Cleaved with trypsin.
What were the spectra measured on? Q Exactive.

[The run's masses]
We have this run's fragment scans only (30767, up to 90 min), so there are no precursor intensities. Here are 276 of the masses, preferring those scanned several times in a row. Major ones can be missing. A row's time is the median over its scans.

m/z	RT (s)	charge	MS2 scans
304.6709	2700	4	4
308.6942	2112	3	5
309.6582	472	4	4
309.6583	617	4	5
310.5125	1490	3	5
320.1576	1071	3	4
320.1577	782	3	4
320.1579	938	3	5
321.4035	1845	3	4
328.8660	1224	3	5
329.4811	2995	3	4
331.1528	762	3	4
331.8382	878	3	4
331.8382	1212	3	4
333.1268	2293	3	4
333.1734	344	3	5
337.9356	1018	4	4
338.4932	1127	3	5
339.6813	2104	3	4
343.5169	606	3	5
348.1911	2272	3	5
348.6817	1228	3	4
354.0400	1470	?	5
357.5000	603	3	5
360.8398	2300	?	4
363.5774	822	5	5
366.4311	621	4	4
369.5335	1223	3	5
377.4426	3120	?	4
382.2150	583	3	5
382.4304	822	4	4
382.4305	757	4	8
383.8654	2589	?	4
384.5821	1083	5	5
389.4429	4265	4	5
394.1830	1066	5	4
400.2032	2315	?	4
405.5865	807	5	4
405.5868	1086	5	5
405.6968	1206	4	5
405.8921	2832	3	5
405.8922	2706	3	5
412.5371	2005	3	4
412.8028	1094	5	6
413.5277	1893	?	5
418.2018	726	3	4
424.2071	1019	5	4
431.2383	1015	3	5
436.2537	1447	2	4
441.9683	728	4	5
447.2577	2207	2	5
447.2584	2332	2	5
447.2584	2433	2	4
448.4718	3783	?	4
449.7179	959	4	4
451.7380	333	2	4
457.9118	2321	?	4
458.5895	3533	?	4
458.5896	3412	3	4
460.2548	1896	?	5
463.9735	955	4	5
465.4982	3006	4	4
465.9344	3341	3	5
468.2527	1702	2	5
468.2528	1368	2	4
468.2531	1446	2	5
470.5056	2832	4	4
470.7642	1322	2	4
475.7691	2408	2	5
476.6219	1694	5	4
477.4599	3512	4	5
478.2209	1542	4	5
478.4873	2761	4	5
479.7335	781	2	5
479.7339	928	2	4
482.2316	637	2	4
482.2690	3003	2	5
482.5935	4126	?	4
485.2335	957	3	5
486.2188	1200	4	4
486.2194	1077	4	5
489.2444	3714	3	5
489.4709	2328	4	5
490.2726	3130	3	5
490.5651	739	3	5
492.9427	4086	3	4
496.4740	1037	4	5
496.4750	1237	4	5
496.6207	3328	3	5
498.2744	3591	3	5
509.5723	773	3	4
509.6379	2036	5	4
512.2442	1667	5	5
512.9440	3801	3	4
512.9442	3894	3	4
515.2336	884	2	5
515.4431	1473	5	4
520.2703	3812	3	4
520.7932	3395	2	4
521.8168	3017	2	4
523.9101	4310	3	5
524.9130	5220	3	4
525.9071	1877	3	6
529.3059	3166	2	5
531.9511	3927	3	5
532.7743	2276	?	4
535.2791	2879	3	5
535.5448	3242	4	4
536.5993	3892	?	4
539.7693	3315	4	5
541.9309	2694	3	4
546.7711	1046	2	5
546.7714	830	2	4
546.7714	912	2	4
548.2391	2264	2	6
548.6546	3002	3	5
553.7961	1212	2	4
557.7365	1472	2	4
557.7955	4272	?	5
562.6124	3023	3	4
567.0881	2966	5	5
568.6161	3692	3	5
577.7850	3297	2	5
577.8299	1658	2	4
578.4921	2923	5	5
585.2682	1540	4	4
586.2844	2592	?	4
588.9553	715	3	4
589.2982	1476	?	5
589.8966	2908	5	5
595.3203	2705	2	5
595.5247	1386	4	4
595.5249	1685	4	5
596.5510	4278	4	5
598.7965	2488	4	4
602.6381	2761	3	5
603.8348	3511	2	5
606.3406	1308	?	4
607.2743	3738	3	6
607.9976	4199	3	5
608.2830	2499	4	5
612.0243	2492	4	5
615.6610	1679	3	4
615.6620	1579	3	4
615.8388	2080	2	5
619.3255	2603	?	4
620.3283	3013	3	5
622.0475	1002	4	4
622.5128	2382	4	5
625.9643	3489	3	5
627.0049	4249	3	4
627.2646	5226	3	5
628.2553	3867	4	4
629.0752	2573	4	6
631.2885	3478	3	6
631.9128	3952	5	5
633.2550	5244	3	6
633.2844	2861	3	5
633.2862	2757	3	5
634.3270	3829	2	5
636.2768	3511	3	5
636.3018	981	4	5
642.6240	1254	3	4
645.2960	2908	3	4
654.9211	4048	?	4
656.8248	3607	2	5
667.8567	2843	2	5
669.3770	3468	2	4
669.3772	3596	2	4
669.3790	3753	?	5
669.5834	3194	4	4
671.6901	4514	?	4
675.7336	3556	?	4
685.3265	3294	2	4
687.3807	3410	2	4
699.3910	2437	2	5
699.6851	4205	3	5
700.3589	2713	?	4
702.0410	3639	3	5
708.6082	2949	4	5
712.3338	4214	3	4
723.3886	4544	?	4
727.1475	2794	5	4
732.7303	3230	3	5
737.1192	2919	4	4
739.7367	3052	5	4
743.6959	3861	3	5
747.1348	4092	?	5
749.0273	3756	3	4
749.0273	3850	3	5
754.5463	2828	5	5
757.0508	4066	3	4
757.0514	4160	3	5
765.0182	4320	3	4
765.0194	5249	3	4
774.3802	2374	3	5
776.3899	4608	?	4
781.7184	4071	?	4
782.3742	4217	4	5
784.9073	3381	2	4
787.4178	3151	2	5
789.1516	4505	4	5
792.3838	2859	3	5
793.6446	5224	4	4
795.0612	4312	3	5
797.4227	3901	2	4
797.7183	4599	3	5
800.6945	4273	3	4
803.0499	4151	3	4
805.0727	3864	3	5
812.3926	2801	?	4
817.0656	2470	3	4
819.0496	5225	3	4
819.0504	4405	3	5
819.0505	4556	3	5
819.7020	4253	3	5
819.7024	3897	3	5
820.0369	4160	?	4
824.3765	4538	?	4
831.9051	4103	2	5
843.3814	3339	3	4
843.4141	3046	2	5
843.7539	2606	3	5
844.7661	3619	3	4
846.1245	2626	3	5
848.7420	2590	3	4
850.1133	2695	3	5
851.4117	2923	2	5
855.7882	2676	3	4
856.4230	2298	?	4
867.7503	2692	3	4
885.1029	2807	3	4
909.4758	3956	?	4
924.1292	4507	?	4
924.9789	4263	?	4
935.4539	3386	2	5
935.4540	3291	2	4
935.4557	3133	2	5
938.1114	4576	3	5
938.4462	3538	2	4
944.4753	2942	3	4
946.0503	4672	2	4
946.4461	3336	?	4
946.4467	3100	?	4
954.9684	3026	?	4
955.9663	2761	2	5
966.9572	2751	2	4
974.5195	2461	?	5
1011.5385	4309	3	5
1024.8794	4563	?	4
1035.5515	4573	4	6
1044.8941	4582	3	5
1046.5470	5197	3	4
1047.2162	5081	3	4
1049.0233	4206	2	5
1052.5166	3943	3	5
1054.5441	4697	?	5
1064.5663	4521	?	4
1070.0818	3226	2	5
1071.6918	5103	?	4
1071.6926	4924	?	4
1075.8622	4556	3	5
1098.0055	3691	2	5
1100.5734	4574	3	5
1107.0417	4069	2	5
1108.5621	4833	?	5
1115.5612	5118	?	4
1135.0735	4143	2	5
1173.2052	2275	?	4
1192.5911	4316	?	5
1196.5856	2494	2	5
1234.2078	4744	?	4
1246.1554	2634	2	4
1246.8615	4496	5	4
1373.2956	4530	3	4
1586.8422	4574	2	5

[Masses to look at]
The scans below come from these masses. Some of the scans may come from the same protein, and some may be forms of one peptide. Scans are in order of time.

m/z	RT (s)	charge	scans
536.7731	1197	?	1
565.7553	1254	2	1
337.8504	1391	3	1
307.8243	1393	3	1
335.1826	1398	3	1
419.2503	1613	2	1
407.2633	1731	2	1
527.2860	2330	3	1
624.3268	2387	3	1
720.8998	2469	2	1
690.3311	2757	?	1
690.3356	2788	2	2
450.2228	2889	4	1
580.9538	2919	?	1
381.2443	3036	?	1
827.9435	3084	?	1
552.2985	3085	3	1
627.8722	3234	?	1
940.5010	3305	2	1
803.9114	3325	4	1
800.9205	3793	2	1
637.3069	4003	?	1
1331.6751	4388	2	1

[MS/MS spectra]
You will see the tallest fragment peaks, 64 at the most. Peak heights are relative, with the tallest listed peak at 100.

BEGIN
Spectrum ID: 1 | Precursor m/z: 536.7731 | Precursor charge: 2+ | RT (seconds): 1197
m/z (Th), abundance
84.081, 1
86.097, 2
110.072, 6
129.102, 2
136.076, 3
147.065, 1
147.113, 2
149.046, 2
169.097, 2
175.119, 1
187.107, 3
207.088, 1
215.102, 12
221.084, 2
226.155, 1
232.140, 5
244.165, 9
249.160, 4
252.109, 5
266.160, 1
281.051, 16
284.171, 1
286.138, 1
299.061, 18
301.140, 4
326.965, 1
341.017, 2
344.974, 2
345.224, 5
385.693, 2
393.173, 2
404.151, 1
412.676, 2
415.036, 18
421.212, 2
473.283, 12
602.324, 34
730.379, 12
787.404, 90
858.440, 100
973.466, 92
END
Peak annotations: 86.10 = immonium L/I; 175.12 = y1; 187.11 = a2; 215.10 = b2; 232.14 = y2; 286.14 = b3; 345.22 = y3; 385.69 = y7-NH3^2; 421.21 = y8-NH3^2; 473.28 = y4; 602.32 = y5; 730.38 = y6; 787.40 = y7; 858.44 = y8; 973.47 = y9
Best candidate: VDAGQEQLGR
Estimated probability: 99%

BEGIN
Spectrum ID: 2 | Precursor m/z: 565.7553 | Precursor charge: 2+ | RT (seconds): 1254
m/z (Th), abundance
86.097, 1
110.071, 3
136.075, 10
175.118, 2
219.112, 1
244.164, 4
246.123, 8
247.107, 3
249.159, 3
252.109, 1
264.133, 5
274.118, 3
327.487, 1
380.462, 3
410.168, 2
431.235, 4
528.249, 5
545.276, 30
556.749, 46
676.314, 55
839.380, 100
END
Peak annotations: 136.08 = immonium Y; 175.12 = y1; 264.13 = a2; 274.12 = b2-H2O; 431.24 = y3; 528.25 = y4-NH3; 545.28 = y4; 556.75 = prec-H2O^2; 676.31 = y5; 839.38 = y6
Best candidate: QYYMNQQR
Estimated probability: 99%

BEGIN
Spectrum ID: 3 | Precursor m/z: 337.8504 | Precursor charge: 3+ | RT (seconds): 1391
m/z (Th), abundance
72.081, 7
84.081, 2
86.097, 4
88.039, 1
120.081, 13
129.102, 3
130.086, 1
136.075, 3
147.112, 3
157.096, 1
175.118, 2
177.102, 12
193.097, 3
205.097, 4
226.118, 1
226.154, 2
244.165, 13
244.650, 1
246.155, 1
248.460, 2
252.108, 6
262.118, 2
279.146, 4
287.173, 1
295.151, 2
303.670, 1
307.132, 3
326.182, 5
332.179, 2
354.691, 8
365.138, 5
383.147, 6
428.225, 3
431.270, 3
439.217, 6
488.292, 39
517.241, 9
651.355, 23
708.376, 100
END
Peak annotations: 72.08 = immonium V; 120.08 = immonium F; 129.10 = a2; 136.08 = immonium Y; 157.10 = b2; 175.12 = y1; 177.10 = int(GF-CO); 205.10 = int(GF); 244.65 = y4^2; 246.16 = y2; 262.12 = int(GFG); 326.18 = y5^2; 354.69 = y6^2; 428.23 = y7^2; 431.27 = y3; 488.29 = y4; 651.36 = y5; 708.38 = y6
Best candidate: VGFGYGK[Carbamidomethyl]AR
Estimated probability: 90%

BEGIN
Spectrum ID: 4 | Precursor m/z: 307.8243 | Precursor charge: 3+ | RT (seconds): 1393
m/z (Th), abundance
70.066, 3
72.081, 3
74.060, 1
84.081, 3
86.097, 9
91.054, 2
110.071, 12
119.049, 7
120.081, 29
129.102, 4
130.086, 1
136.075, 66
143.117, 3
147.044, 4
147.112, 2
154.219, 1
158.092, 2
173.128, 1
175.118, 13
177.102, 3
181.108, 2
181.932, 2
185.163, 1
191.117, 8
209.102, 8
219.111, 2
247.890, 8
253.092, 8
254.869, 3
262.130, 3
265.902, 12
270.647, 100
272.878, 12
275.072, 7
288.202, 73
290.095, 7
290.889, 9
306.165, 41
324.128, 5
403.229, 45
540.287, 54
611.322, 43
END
Peak annotations: 86.10 = immonium L/I; 110.07 = immonium H; 120.08 = immonium F; 136.08 = immonium Y; 158.09 = y1-NH3; 175.12 = y1; 181.11 = int(AH-CO); 191.12 = int(FA-CO); 209.10 = int(AH); 219.11 = int(FA); 253.09 = int(HD); 270.65 = y4^2; 288.20 = y2; 306.17 = y5^2; 324.13 = int(AHD); 403.23 = y3; 540.29 = y4; 611.32 = y5
Best candidate: YFAHDIR
Estimated probability: 99%

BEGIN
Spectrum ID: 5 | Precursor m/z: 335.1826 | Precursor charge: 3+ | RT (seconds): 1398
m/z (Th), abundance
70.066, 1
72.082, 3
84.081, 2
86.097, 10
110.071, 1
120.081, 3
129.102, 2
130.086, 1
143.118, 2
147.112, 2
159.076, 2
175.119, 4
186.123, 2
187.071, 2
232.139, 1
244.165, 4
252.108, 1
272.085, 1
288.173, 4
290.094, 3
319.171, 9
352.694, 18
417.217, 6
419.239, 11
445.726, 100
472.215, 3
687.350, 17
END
Peak annotations: 70.07 = immonium P; 86.10 = immonium L/I; 120.08 = immonium F; 143.12 = a2; 159.08 = int(GE-CO); 175.12 = y1; 187.07 = int(GE); 288.17 = y4^2; 352.69 = y5^2; 417.22 = y6^2; 419.24 = y3; 445.73 = y7^2; 472.22 = int(GEER); 687.35 = y5-NH3
Best candidate: LGEERPFR
Estimated probability: 99%

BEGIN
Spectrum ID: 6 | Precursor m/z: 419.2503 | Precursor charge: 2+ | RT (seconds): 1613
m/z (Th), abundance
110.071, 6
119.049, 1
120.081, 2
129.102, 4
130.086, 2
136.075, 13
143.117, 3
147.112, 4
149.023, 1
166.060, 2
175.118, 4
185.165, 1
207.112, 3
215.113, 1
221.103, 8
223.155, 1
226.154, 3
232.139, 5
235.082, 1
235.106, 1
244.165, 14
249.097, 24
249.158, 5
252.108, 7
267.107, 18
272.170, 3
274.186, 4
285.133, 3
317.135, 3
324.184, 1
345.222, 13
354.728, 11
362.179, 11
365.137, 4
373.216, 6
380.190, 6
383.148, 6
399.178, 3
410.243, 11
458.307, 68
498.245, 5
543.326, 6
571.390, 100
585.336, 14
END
Peak annotations: 110.07 = immonium H; 175.12 = y1; 215.11 = y2-NH3; 232.14 = y2; 249.10 = b2-H2O; 267.11 = b2; 345.22 = y3; 354.73 = y6^2; 362.18 = b3-H2O; 380.19 = b3; 410.24 = prec-H2O^2; 458.31 = y4; 571.39 = y5
Best candidate: EHILLGR
Estimated probability: 95%

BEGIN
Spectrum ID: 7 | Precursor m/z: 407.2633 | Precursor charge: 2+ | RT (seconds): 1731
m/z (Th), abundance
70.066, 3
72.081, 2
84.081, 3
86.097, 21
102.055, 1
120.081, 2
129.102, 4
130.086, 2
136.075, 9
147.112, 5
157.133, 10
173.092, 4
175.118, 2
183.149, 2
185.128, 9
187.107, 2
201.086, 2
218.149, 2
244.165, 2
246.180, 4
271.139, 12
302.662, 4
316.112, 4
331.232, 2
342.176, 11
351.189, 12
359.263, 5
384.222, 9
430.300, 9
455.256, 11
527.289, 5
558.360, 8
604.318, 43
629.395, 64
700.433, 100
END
Peak annotations: 72.08 = immonium V; 84.08 = immonium K-NH3; 86.10 = immonium L/I; 129.10 = y1-H2O; 130.09 = y1-NH3; 147.11 = y1; 157.13 = a2; 185.13 = b2; 246.18 = y2; 271.14 = int(AAQ); 342.18 = int(AAQA); 359.26 = y3; 384.22 = b4; 430.30 = y4; 455.26 = b5; 558.36 = y5; 629.40 = y6; 700.43 = y7
Best candidate: IAAQALVK
Estimated probability: 99%

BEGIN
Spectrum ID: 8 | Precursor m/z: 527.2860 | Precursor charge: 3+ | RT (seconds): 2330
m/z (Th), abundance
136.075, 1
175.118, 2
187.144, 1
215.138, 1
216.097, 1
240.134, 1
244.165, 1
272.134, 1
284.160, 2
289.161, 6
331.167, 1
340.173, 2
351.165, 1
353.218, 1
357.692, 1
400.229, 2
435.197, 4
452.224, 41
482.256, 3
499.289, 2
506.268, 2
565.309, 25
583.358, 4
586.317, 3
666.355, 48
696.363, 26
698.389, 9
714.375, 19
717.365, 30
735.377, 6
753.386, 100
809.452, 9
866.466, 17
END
Peak annotations: 136.08 = immonium Y; 175.12 = y1; 187.14 = int(TL-CO); 215.14 = int(TL); 216.10 = int(SQ); 240.13 = b2-NH3; 272.13 = y3-NH3; 289.16 = y3; 353.22 = b3-NH3; 357.69 = b6^2; 435.20 = y4-NH3; 452.22 = y4; 482.26 = b4-NH3; 499.29 = b4; 565.31 = y5; 586.32 = b5; 666.36 = y6; 696.36 = b6-H2O; 714.38 = b6; 735.38 = y7-H2O; 753.39 = y7; 809.45 = b7-H2O; 866.47 = y8
Best candidate: QKLESQISTLYGGR
Estimated probability: 99%

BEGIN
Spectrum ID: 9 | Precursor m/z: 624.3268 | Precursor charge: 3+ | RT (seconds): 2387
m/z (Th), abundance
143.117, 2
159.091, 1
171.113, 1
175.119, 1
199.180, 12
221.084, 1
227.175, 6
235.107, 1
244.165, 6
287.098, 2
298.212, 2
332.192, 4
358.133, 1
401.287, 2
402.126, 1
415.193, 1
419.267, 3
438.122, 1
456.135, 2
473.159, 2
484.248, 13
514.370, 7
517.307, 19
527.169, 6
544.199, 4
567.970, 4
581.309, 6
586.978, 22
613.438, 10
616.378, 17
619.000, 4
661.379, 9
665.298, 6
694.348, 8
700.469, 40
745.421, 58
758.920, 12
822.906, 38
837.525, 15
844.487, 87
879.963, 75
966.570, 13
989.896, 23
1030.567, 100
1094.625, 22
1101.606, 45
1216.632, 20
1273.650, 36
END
Peak annotations: 159.09 = immonium W; 199.18 = a2; 227.18 = b2; 287.10 = int(DNG); 298.21 = b3; 332.19 = y3; 358.13 = int(ADNG); 402.13 = int(DNGD); 517.31 = y4; 616.38 = y5; 694.35 = y12^2; 745.42 = y6; 822.91 = y15^2; 844.49 = y7; 1030.57 = y8; 1101.61 = y9; 1216.63 = y10; 1273.65 = y11
Best candidate: IIAADNGDAWVEVK[Carbamidomethyl]GQK
Estimated probability: 70%

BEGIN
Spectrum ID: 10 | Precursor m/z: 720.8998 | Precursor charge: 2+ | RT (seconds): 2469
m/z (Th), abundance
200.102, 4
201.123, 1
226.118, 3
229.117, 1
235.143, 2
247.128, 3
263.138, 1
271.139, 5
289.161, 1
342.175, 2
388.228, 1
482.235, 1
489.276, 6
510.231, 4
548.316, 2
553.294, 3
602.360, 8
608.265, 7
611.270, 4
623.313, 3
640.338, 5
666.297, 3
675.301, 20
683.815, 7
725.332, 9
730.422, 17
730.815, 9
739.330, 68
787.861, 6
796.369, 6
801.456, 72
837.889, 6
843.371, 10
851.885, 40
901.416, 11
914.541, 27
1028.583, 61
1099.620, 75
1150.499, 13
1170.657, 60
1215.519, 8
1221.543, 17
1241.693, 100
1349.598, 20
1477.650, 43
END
Peak annotations: 200.10 = b2; 201.12 = int(TV); 271.14 = b3; 289.16 = y2; 342.18 = b4; 388.23 = y3; 489.28 = y4; 510.23 = b6-NH3; 602.36 = y5; 623.31 = b7-NH3; 640.34 = b7; 730.42 = y6; 801.46 = y7; 914.54 = y8; 1028.58 = y9; 1099.62 = y10; 1170.66 = y11; 1241.69 = y12
Best candidate: AQAAANIAQLTVNR
Estimated probability: 99%

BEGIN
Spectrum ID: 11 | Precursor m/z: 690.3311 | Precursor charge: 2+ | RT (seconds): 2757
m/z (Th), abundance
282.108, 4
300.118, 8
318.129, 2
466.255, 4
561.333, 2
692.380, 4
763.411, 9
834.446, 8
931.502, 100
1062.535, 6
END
Peak annotations: 300.12 = b3-H2O; 318.13 = b3; 466.26 = y9^2; 561.33 = y5; 692.38 = y6; 763.41 = y7; 834.45 = y8; 931.50 = y9; 1062.54 = y10
Best candidate: DTTMPAAMATTLR
Estimated probability: 90%

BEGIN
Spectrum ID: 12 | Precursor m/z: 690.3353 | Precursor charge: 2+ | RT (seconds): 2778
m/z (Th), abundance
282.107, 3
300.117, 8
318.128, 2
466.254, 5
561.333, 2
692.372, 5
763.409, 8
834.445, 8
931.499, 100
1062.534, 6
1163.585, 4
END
The same precursor as scan 11 and at about the same time. The peaks in common include scan 11's b3, y5, y6, y7, y8, y9, y9^2 and y10.
Peak annotations: 300.12 = b3-H2O; 318.13 = b3; 466.25 = y9^2; 561.33 = y5; 692.37 = y6; 763.41 = y7; 834.45 = y8; 931.50 = y9; 1062.53 = y10; 1163.59 = y11
Best candidate: DTTMPAAMATTLR
Estimated probability: 99%

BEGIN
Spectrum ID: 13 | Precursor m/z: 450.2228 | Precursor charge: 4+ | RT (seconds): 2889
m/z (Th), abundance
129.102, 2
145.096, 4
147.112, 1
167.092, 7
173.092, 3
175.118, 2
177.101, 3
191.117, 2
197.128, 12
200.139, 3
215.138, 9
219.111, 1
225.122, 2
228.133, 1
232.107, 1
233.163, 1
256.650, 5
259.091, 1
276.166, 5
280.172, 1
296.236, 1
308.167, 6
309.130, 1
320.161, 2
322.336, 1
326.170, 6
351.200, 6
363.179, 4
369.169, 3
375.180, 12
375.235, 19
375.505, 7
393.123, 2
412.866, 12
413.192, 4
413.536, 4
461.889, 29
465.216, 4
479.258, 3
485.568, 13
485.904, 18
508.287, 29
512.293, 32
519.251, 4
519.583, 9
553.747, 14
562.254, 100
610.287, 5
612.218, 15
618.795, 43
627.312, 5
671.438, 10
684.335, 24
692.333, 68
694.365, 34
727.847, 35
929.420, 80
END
Peak annotations: 145.10 = int(TA-CO); 173.09 = int(TA); 175.12 = y1; 191.12 = int(AF-CO); 215.14 = a2; 219.11 = int(AF); 225.12 = b2-H2O; 256.65 = y4^2; 276.17 = y2; 309.13 = int(H[Carbamidomethyl]N); 320.16 = int(TAF); 326.17 = b3-H2O; 375.24 = y3; 412.87 = y10^3; 461.89 = y11^3; 465.22 = y8^2; 485.57 = y12^3; 485.90 = y12^3 13C; 512.29 = y4; 519.25 = y13^3; 553.75 = y9-NH3^2; 562.25 = y9^2; 610.29 = y5-NH3; 618.80 = y10^2; 627.31 = y5; 684.34 = y6; 692.33 = y11^2; 727.85 = y12^2; 929.42 = y8
Best candidate: ELTAFLH[Carbamidomethyl]NMGDHVTR
Estimated probability: 90%

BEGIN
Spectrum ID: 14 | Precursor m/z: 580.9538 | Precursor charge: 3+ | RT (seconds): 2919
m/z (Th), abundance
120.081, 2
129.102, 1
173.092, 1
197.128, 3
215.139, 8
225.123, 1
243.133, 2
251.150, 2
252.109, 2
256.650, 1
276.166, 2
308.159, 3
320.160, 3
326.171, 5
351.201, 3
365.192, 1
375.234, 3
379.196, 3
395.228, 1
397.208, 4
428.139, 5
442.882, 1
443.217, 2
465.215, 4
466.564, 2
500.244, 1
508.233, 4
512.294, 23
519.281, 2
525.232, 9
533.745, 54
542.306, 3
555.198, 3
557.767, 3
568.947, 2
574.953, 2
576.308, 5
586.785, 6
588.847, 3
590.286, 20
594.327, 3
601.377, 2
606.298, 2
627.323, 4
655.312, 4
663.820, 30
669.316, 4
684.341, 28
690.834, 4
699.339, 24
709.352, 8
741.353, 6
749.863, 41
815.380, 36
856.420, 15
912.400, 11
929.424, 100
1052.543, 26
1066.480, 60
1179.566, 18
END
Relative to scan 13, the neutral mass is about 57.02 Da lighter. The peaks in common include scan 13's y2, y3, y4, y4^2, y5, y6, y8 and y8^2. Moved by the same mass, divided by the ion's charge: that scan's y9^2 to 533.75, y10^2 to 590.29, y11^2 to 663.82, y12^2 to 699.34, y12^3 to 466.56.
Peak annotations: 120.08 = immonium F; 173.09 = int(TA); 215.14 = a2; 225.12 = b2-H2O; 243.13 = b2; 251.15 = int(LH); 252.11 = int(HN); 256.65 = y4^2; 276.17 = y2; 320.16 = int(TAF); 326.17 = b3-H2O; 365.19 = int(LHN); 375.23 = y3; 397.21 = b4-H2O; 465.22 = y8^2; 466.56 = y12^3; 500.24 = y13^3; 512.29 = y4; 525.23 = y9-NH3^2; 533.75 = y9^2; 557.77 = b10^2; 574.95 = prec-H2O^3; 590.29 = y10^2; 627.32 = y5; 655.31 = y11-NH3^2; 663.82 = y11^2; 684.34 = y6; 699.34 = y12^2; 741.35 = y13-NH3^2; 749.86 = y13^2; 815.38 = y7; 912.40 = y8-NH3; 929.42 = y8; 1066.48 = y9; 1179.57 = y10
Best candidate: ELTAFLHNMGDHVTR
Estimated probability: 99%

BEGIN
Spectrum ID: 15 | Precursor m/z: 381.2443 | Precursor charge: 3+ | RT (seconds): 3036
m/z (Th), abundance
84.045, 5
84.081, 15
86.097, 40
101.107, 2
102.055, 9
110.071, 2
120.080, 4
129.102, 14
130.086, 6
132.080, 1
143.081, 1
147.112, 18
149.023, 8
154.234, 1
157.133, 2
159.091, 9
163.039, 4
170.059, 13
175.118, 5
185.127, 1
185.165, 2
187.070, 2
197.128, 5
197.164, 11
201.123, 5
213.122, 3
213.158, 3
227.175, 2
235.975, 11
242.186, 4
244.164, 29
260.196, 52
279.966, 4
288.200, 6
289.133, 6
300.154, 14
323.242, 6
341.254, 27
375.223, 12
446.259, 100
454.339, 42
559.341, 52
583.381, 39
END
Peak annotations: 84.05 = immonium E-H2O; 84.08 = immonium K-NH3; 86.10 = immonium L/I; 101.11 = a1; 102.06 = immonium E; 129.10 = y1-H2O; 130.09 = y1-NH3; 147.11 = y1; 157.13 = int(IA-CO); 185.13 = int(IA); 185.17 = int(VL-CO); 187.07 = int(AD); 213.16 = int(VL); 227.18 = int(LL); 242.19 = y2-H2O; 260.20 = y2; 300.15 = int(IAD); 323.24 = b3-H2O; 341.25 = b3; 375.22 = y3; 446.26 = y4; 454.34 = b4; 559.34 = y5; 583.38 = b5
Best candidate: KVLLEIADLK
Estimated probability: 99%

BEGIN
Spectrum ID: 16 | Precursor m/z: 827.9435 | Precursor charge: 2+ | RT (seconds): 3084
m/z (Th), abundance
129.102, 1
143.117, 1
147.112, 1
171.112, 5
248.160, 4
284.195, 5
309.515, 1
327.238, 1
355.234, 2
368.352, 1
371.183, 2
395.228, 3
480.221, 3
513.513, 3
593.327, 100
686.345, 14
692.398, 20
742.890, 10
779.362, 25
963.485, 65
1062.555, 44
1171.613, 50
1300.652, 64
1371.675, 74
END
Peak annotations: 129.10 = y1-H2O; 143.12 = a2; 147.11 = y1; 171.11 = b2; 248.16 = y2; 284.20 = b3; 327.24 = a4; 355.23 = b4; 395.23 = y3; 480.22 = int(NDLH); 593.33 = y5; 686.35 = y12^2; 692.40 = y6; 742.89 = y13^2; 963.49 = b9; 1062.56 = b10; 1171.61 = y10; 1300.65 = y11; 1371.68 = y12
Best candidate: VALAENDLHVPTFTK
Estimated probability: 99%

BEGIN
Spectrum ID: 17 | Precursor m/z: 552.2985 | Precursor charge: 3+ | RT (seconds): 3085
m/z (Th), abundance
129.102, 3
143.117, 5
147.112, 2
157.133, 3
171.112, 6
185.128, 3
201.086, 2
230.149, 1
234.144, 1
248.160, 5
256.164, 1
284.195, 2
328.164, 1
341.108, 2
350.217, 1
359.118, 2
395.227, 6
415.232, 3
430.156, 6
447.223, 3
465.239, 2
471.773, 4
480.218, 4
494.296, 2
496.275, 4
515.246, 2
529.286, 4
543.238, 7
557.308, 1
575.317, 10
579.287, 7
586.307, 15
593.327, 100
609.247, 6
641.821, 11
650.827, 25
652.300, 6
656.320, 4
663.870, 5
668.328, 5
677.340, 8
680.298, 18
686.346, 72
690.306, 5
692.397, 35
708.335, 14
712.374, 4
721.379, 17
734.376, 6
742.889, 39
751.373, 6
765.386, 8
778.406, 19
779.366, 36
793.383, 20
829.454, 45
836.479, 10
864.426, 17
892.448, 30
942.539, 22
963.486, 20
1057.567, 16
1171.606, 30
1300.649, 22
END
Same neutral mass as scan 16, in a different charge state and at about the same time. Shared peaks include scan 16's y2, y3, y5, y6, y10, y11, y12^2 and y13^2.
Peak annotations: 129.10 = y1-H2O; 143.12 = a2; 147.11 = y1; 157.13 = int(AL-CO); 171.11 = b2; 185.13 = int(AL); 201.09 = int(AE); 230.15 = y2-H2O; 248.16 = y2; 256.16 = int(ALA); 284.20 = b3; 341.11 = int(END-H2O); 350.22 = int(LHV); 359.12 = int(END); 395.23 = y3; 415.23 = y7^2; 430.16 = int(AEND); 447.22 = int(PTFT); 471.77 = y8^2; 480.22 = int(NDLH); 496.28 = y4; 529.29 = y9^2; 575.32 = y5-H2O; 586.31 = y10^2; 593.33 = y5; 641.82 = y11-H2O^2; 650.83 = y11^2; 677.34 = y12-H2O^2; 686.35 = y12^2; 692.40 = y6; 734.38 = y13-NH3^2; 742.89 = y13^2; 778.41 = y14^2; 829.45 = y7; 942.54 = y8; 963.49 = b9; 1057.57 = y9; 1171.61 = y10; 1300.65 = y11
Best candidate: VALAENDLHVPTFTK
Estimated probability: 99%

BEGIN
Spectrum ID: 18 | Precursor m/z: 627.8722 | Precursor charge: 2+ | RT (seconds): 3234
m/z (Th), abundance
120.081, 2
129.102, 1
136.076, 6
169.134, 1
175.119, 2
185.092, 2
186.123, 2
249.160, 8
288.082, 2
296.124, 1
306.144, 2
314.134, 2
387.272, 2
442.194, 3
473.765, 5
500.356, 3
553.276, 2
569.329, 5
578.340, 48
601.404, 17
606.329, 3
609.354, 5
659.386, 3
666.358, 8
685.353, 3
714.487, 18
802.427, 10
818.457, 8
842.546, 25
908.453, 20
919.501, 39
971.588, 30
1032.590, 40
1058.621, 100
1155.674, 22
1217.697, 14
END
Peak annotations: 169.13 = a2; 175.12 = y1; 185.09 = int(PS); 296.12 = int(PSE-H2O); 314.13 = int(PSE); 387.27 = y3; 442.19 = int(PSEQ); 500.36 = y4; 569.33 = y10-H2O^2; 578.34 = y10^2; 601.40 = y5; 714.49 = y6; 842.55 = y7; 971.59 = y8; 1058.62 = y9; 1155.67 = y10
Best candidate: VPSEQLTLLVR
Estimated probability: 99%

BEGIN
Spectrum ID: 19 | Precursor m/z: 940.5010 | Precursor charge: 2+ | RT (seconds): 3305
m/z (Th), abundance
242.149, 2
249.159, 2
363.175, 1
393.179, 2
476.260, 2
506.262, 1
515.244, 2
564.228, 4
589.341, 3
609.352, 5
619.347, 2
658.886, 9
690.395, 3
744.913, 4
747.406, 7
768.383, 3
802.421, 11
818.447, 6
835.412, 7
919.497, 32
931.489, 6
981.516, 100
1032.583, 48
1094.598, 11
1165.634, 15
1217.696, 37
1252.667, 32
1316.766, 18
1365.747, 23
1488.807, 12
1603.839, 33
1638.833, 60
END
Peak annotations: 242.15 = b2; 363.18 = int(PHQ); 393.18 = y3; 476.26 = int(IPHQ); 506.26 = y4; 515.24 = b5; 589.34 = int(PHQLI); 619.35 = y5; 747.41 = y6; 768.38 = b8-H2O; 931.49 = prec-H2O^2; 981.52 = y8; 1094.60 = y9; 1165.63 = y10; 1252.67 = y11; 1365.75 = y12; 1638.83 = y15
Best candidate: IQSGELSAIPHQLIMDK
Estimated probability: 99%

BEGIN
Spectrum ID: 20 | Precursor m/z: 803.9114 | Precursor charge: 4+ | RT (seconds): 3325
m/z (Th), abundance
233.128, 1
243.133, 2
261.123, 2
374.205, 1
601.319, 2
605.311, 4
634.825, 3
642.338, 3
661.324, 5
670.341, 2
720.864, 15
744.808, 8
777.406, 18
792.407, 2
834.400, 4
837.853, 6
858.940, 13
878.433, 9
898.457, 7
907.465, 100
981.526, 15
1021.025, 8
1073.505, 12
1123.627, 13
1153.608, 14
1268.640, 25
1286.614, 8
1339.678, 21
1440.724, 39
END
Peak annotations: 233.13 = int(PY-CO); 243.13 = b2; 261.12 = int(PY); 374.21 = int(LPY); 601.32 = b6; 605.31 = y16^3; 634.83 = y11^2; 642.34 = y5; 670.34 = y12^2; 720.86 = y13^2; 777.41 = y14^2; 858.94 = y15^2; 898.46 = y16-H2O^2; 907.47 = y16^2; 981.53 = y8; 1021.03 = y18^2; 1073.51 = b10; 1153.61 = y10; 1268.64 = y11; 1286.61 = b12; 1339.68 = y12; 1440.72 = y13
Best candidate: IELSSAQQTDVNLPYITADATGPK[Carbamidomethyl]HMNIK
Estimated probability: 70%

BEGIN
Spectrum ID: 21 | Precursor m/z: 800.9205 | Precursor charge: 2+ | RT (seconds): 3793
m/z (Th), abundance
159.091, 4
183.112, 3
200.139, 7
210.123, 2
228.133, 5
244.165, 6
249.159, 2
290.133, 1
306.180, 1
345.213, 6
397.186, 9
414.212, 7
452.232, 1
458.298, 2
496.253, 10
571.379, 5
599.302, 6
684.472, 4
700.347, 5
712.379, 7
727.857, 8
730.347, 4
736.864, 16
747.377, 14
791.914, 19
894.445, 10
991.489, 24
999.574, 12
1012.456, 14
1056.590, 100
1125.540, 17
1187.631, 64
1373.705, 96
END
Peak annotations: 159.09 = immonium W; 200.14 = a2; 210.12 = b2-H2O; 228.13 = b2; 244.17 = y2; 345.21 = y3; 397.19 = b3-NH3; 414.21 = b3; 458.30 = y4; 571.38 = y5; 791.91 = prec-H2O^2; 999.57 = y9; 1012.46 = b9-H2O; 1056.59 = y10; 1125.54 = b10-H2O; 1187.63 = y11; 1373.71 = y12
Best candidate: QVWMGGEELILTPK
Estimated probability: 99%

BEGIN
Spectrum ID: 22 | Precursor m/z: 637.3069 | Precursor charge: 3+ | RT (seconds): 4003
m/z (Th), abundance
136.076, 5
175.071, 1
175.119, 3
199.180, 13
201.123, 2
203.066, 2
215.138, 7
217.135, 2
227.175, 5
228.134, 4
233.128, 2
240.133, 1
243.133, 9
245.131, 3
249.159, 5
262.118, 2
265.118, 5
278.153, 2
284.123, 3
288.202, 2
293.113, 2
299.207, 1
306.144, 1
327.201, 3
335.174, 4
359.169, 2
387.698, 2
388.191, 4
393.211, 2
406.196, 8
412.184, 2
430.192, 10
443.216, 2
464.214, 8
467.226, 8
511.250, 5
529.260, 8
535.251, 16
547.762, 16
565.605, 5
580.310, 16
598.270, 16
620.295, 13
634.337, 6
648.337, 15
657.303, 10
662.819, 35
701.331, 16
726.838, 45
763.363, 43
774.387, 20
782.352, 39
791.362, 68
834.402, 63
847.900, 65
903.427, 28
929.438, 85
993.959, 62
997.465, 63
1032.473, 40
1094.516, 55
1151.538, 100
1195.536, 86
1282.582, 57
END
Peak annotations: 136.08 = immonium Y; 175.07 = a2; 203.07 = b2; 228.13 = int(VGA); 278.15 = y2; 284.12 = b3-H2O; 327.20 = int(VGAV); 335.17 = y3; 412.18 = b5-H2O; 430.19 = b5; 464.21 = y4; 511.25 = b6-H2O; 529.26 = b6; 535.25 = y5; 547.76 = y10^2; 648.34 = y6; 763.36 = y7; 834.40 = y8; 997.47 = y9; 1094.52 = y10; 1151.54 = y11; 1282.58 = y12
Best candidate: DSVGAVVMGPYADLAEGMK
Estimated probability: 99%

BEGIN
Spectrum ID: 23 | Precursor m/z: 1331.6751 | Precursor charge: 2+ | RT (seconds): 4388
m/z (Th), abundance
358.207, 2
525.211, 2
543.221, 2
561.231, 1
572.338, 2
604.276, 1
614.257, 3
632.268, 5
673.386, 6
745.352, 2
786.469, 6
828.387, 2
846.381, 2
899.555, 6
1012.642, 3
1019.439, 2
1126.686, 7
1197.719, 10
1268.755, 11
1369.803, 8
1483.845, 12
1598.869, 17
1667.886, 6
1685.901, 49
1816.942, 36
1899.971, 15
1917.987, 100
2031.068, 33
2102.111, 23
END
Peak annotations: 358.21 = y4; 543.22 = b5-H2O; 561.23 = b5; 572.34 = y6; 604.28 = a6; 614.26 = b6-H2O; 632.27 = b6; 673.39 = y7; 745.35 = b7; 786.47 = y8; 828.39 = b8-H2O; 899.56 = y9; 1012.64 = y10; 1126.69 = y11; 1197.72 = y12; 1268.76 = y13; 1369.80 = y14; 1483.85 = y15; 1598.87 = y16; 1667.89 = y17-H2O; 1685.90 = y17; 1816.94 = y18; 1899.97 = y19-H2O; 1917.99 = y19; 2031.07 = y20; 2102.11 = y21
Best candidate: ELC[Carbamidomethyl]SAAITMSDNTAANLLLTTIGGPK
Estimated probability: 99%

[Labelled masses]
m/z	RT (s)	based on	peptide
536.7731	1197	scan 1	VDAGQEQLGR
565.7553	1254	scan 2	QYYMNQQR
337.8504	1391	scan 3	VGFGYGK[Carbamidomethyl]AR
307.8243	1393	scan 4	YFAHDIR
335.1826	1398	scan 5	LGEERPFR
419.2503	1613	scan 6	EHILLGR
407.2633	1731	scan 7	IAAQALVK
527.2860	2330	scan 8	QKLESQISTLYGGR
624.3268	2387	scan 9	IIAADNGDAWVEVK[Carbamidomethyl]GQK (uncertain)
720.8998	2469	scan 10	AQAAANIAQLTVNR
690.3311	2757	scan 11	DTTMPAAMATTLR
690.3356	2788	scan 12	DTTMPAAMATTLR
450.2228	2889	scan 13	ELTAFLH[Carbamidomethyl]NMGDHVTR
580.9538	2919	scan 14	ELTAFLHNMGDHVTR
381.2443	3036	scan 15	KVLLEIADLK
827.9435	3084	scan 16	VALAENDLHVPTFTK
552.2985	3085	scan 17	VALAENDLHVPTFTK
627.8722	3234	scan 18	VPSEQLTLLVR
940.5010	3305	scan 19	IQSGELSAIPHQLIMDK
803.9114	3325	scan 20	IELSSAQQTDVNLPYITADATGPK[Carbamidomethyl]HMNIK (uncertain)
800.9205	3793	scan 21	QVWMGGEELILTPK
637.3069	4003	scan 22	DSVGAVVMGPYADLAEGMK
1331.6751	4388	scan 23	ELC[Carbamidomethyl]SAAITMSDNTAANLLLTTIGGPK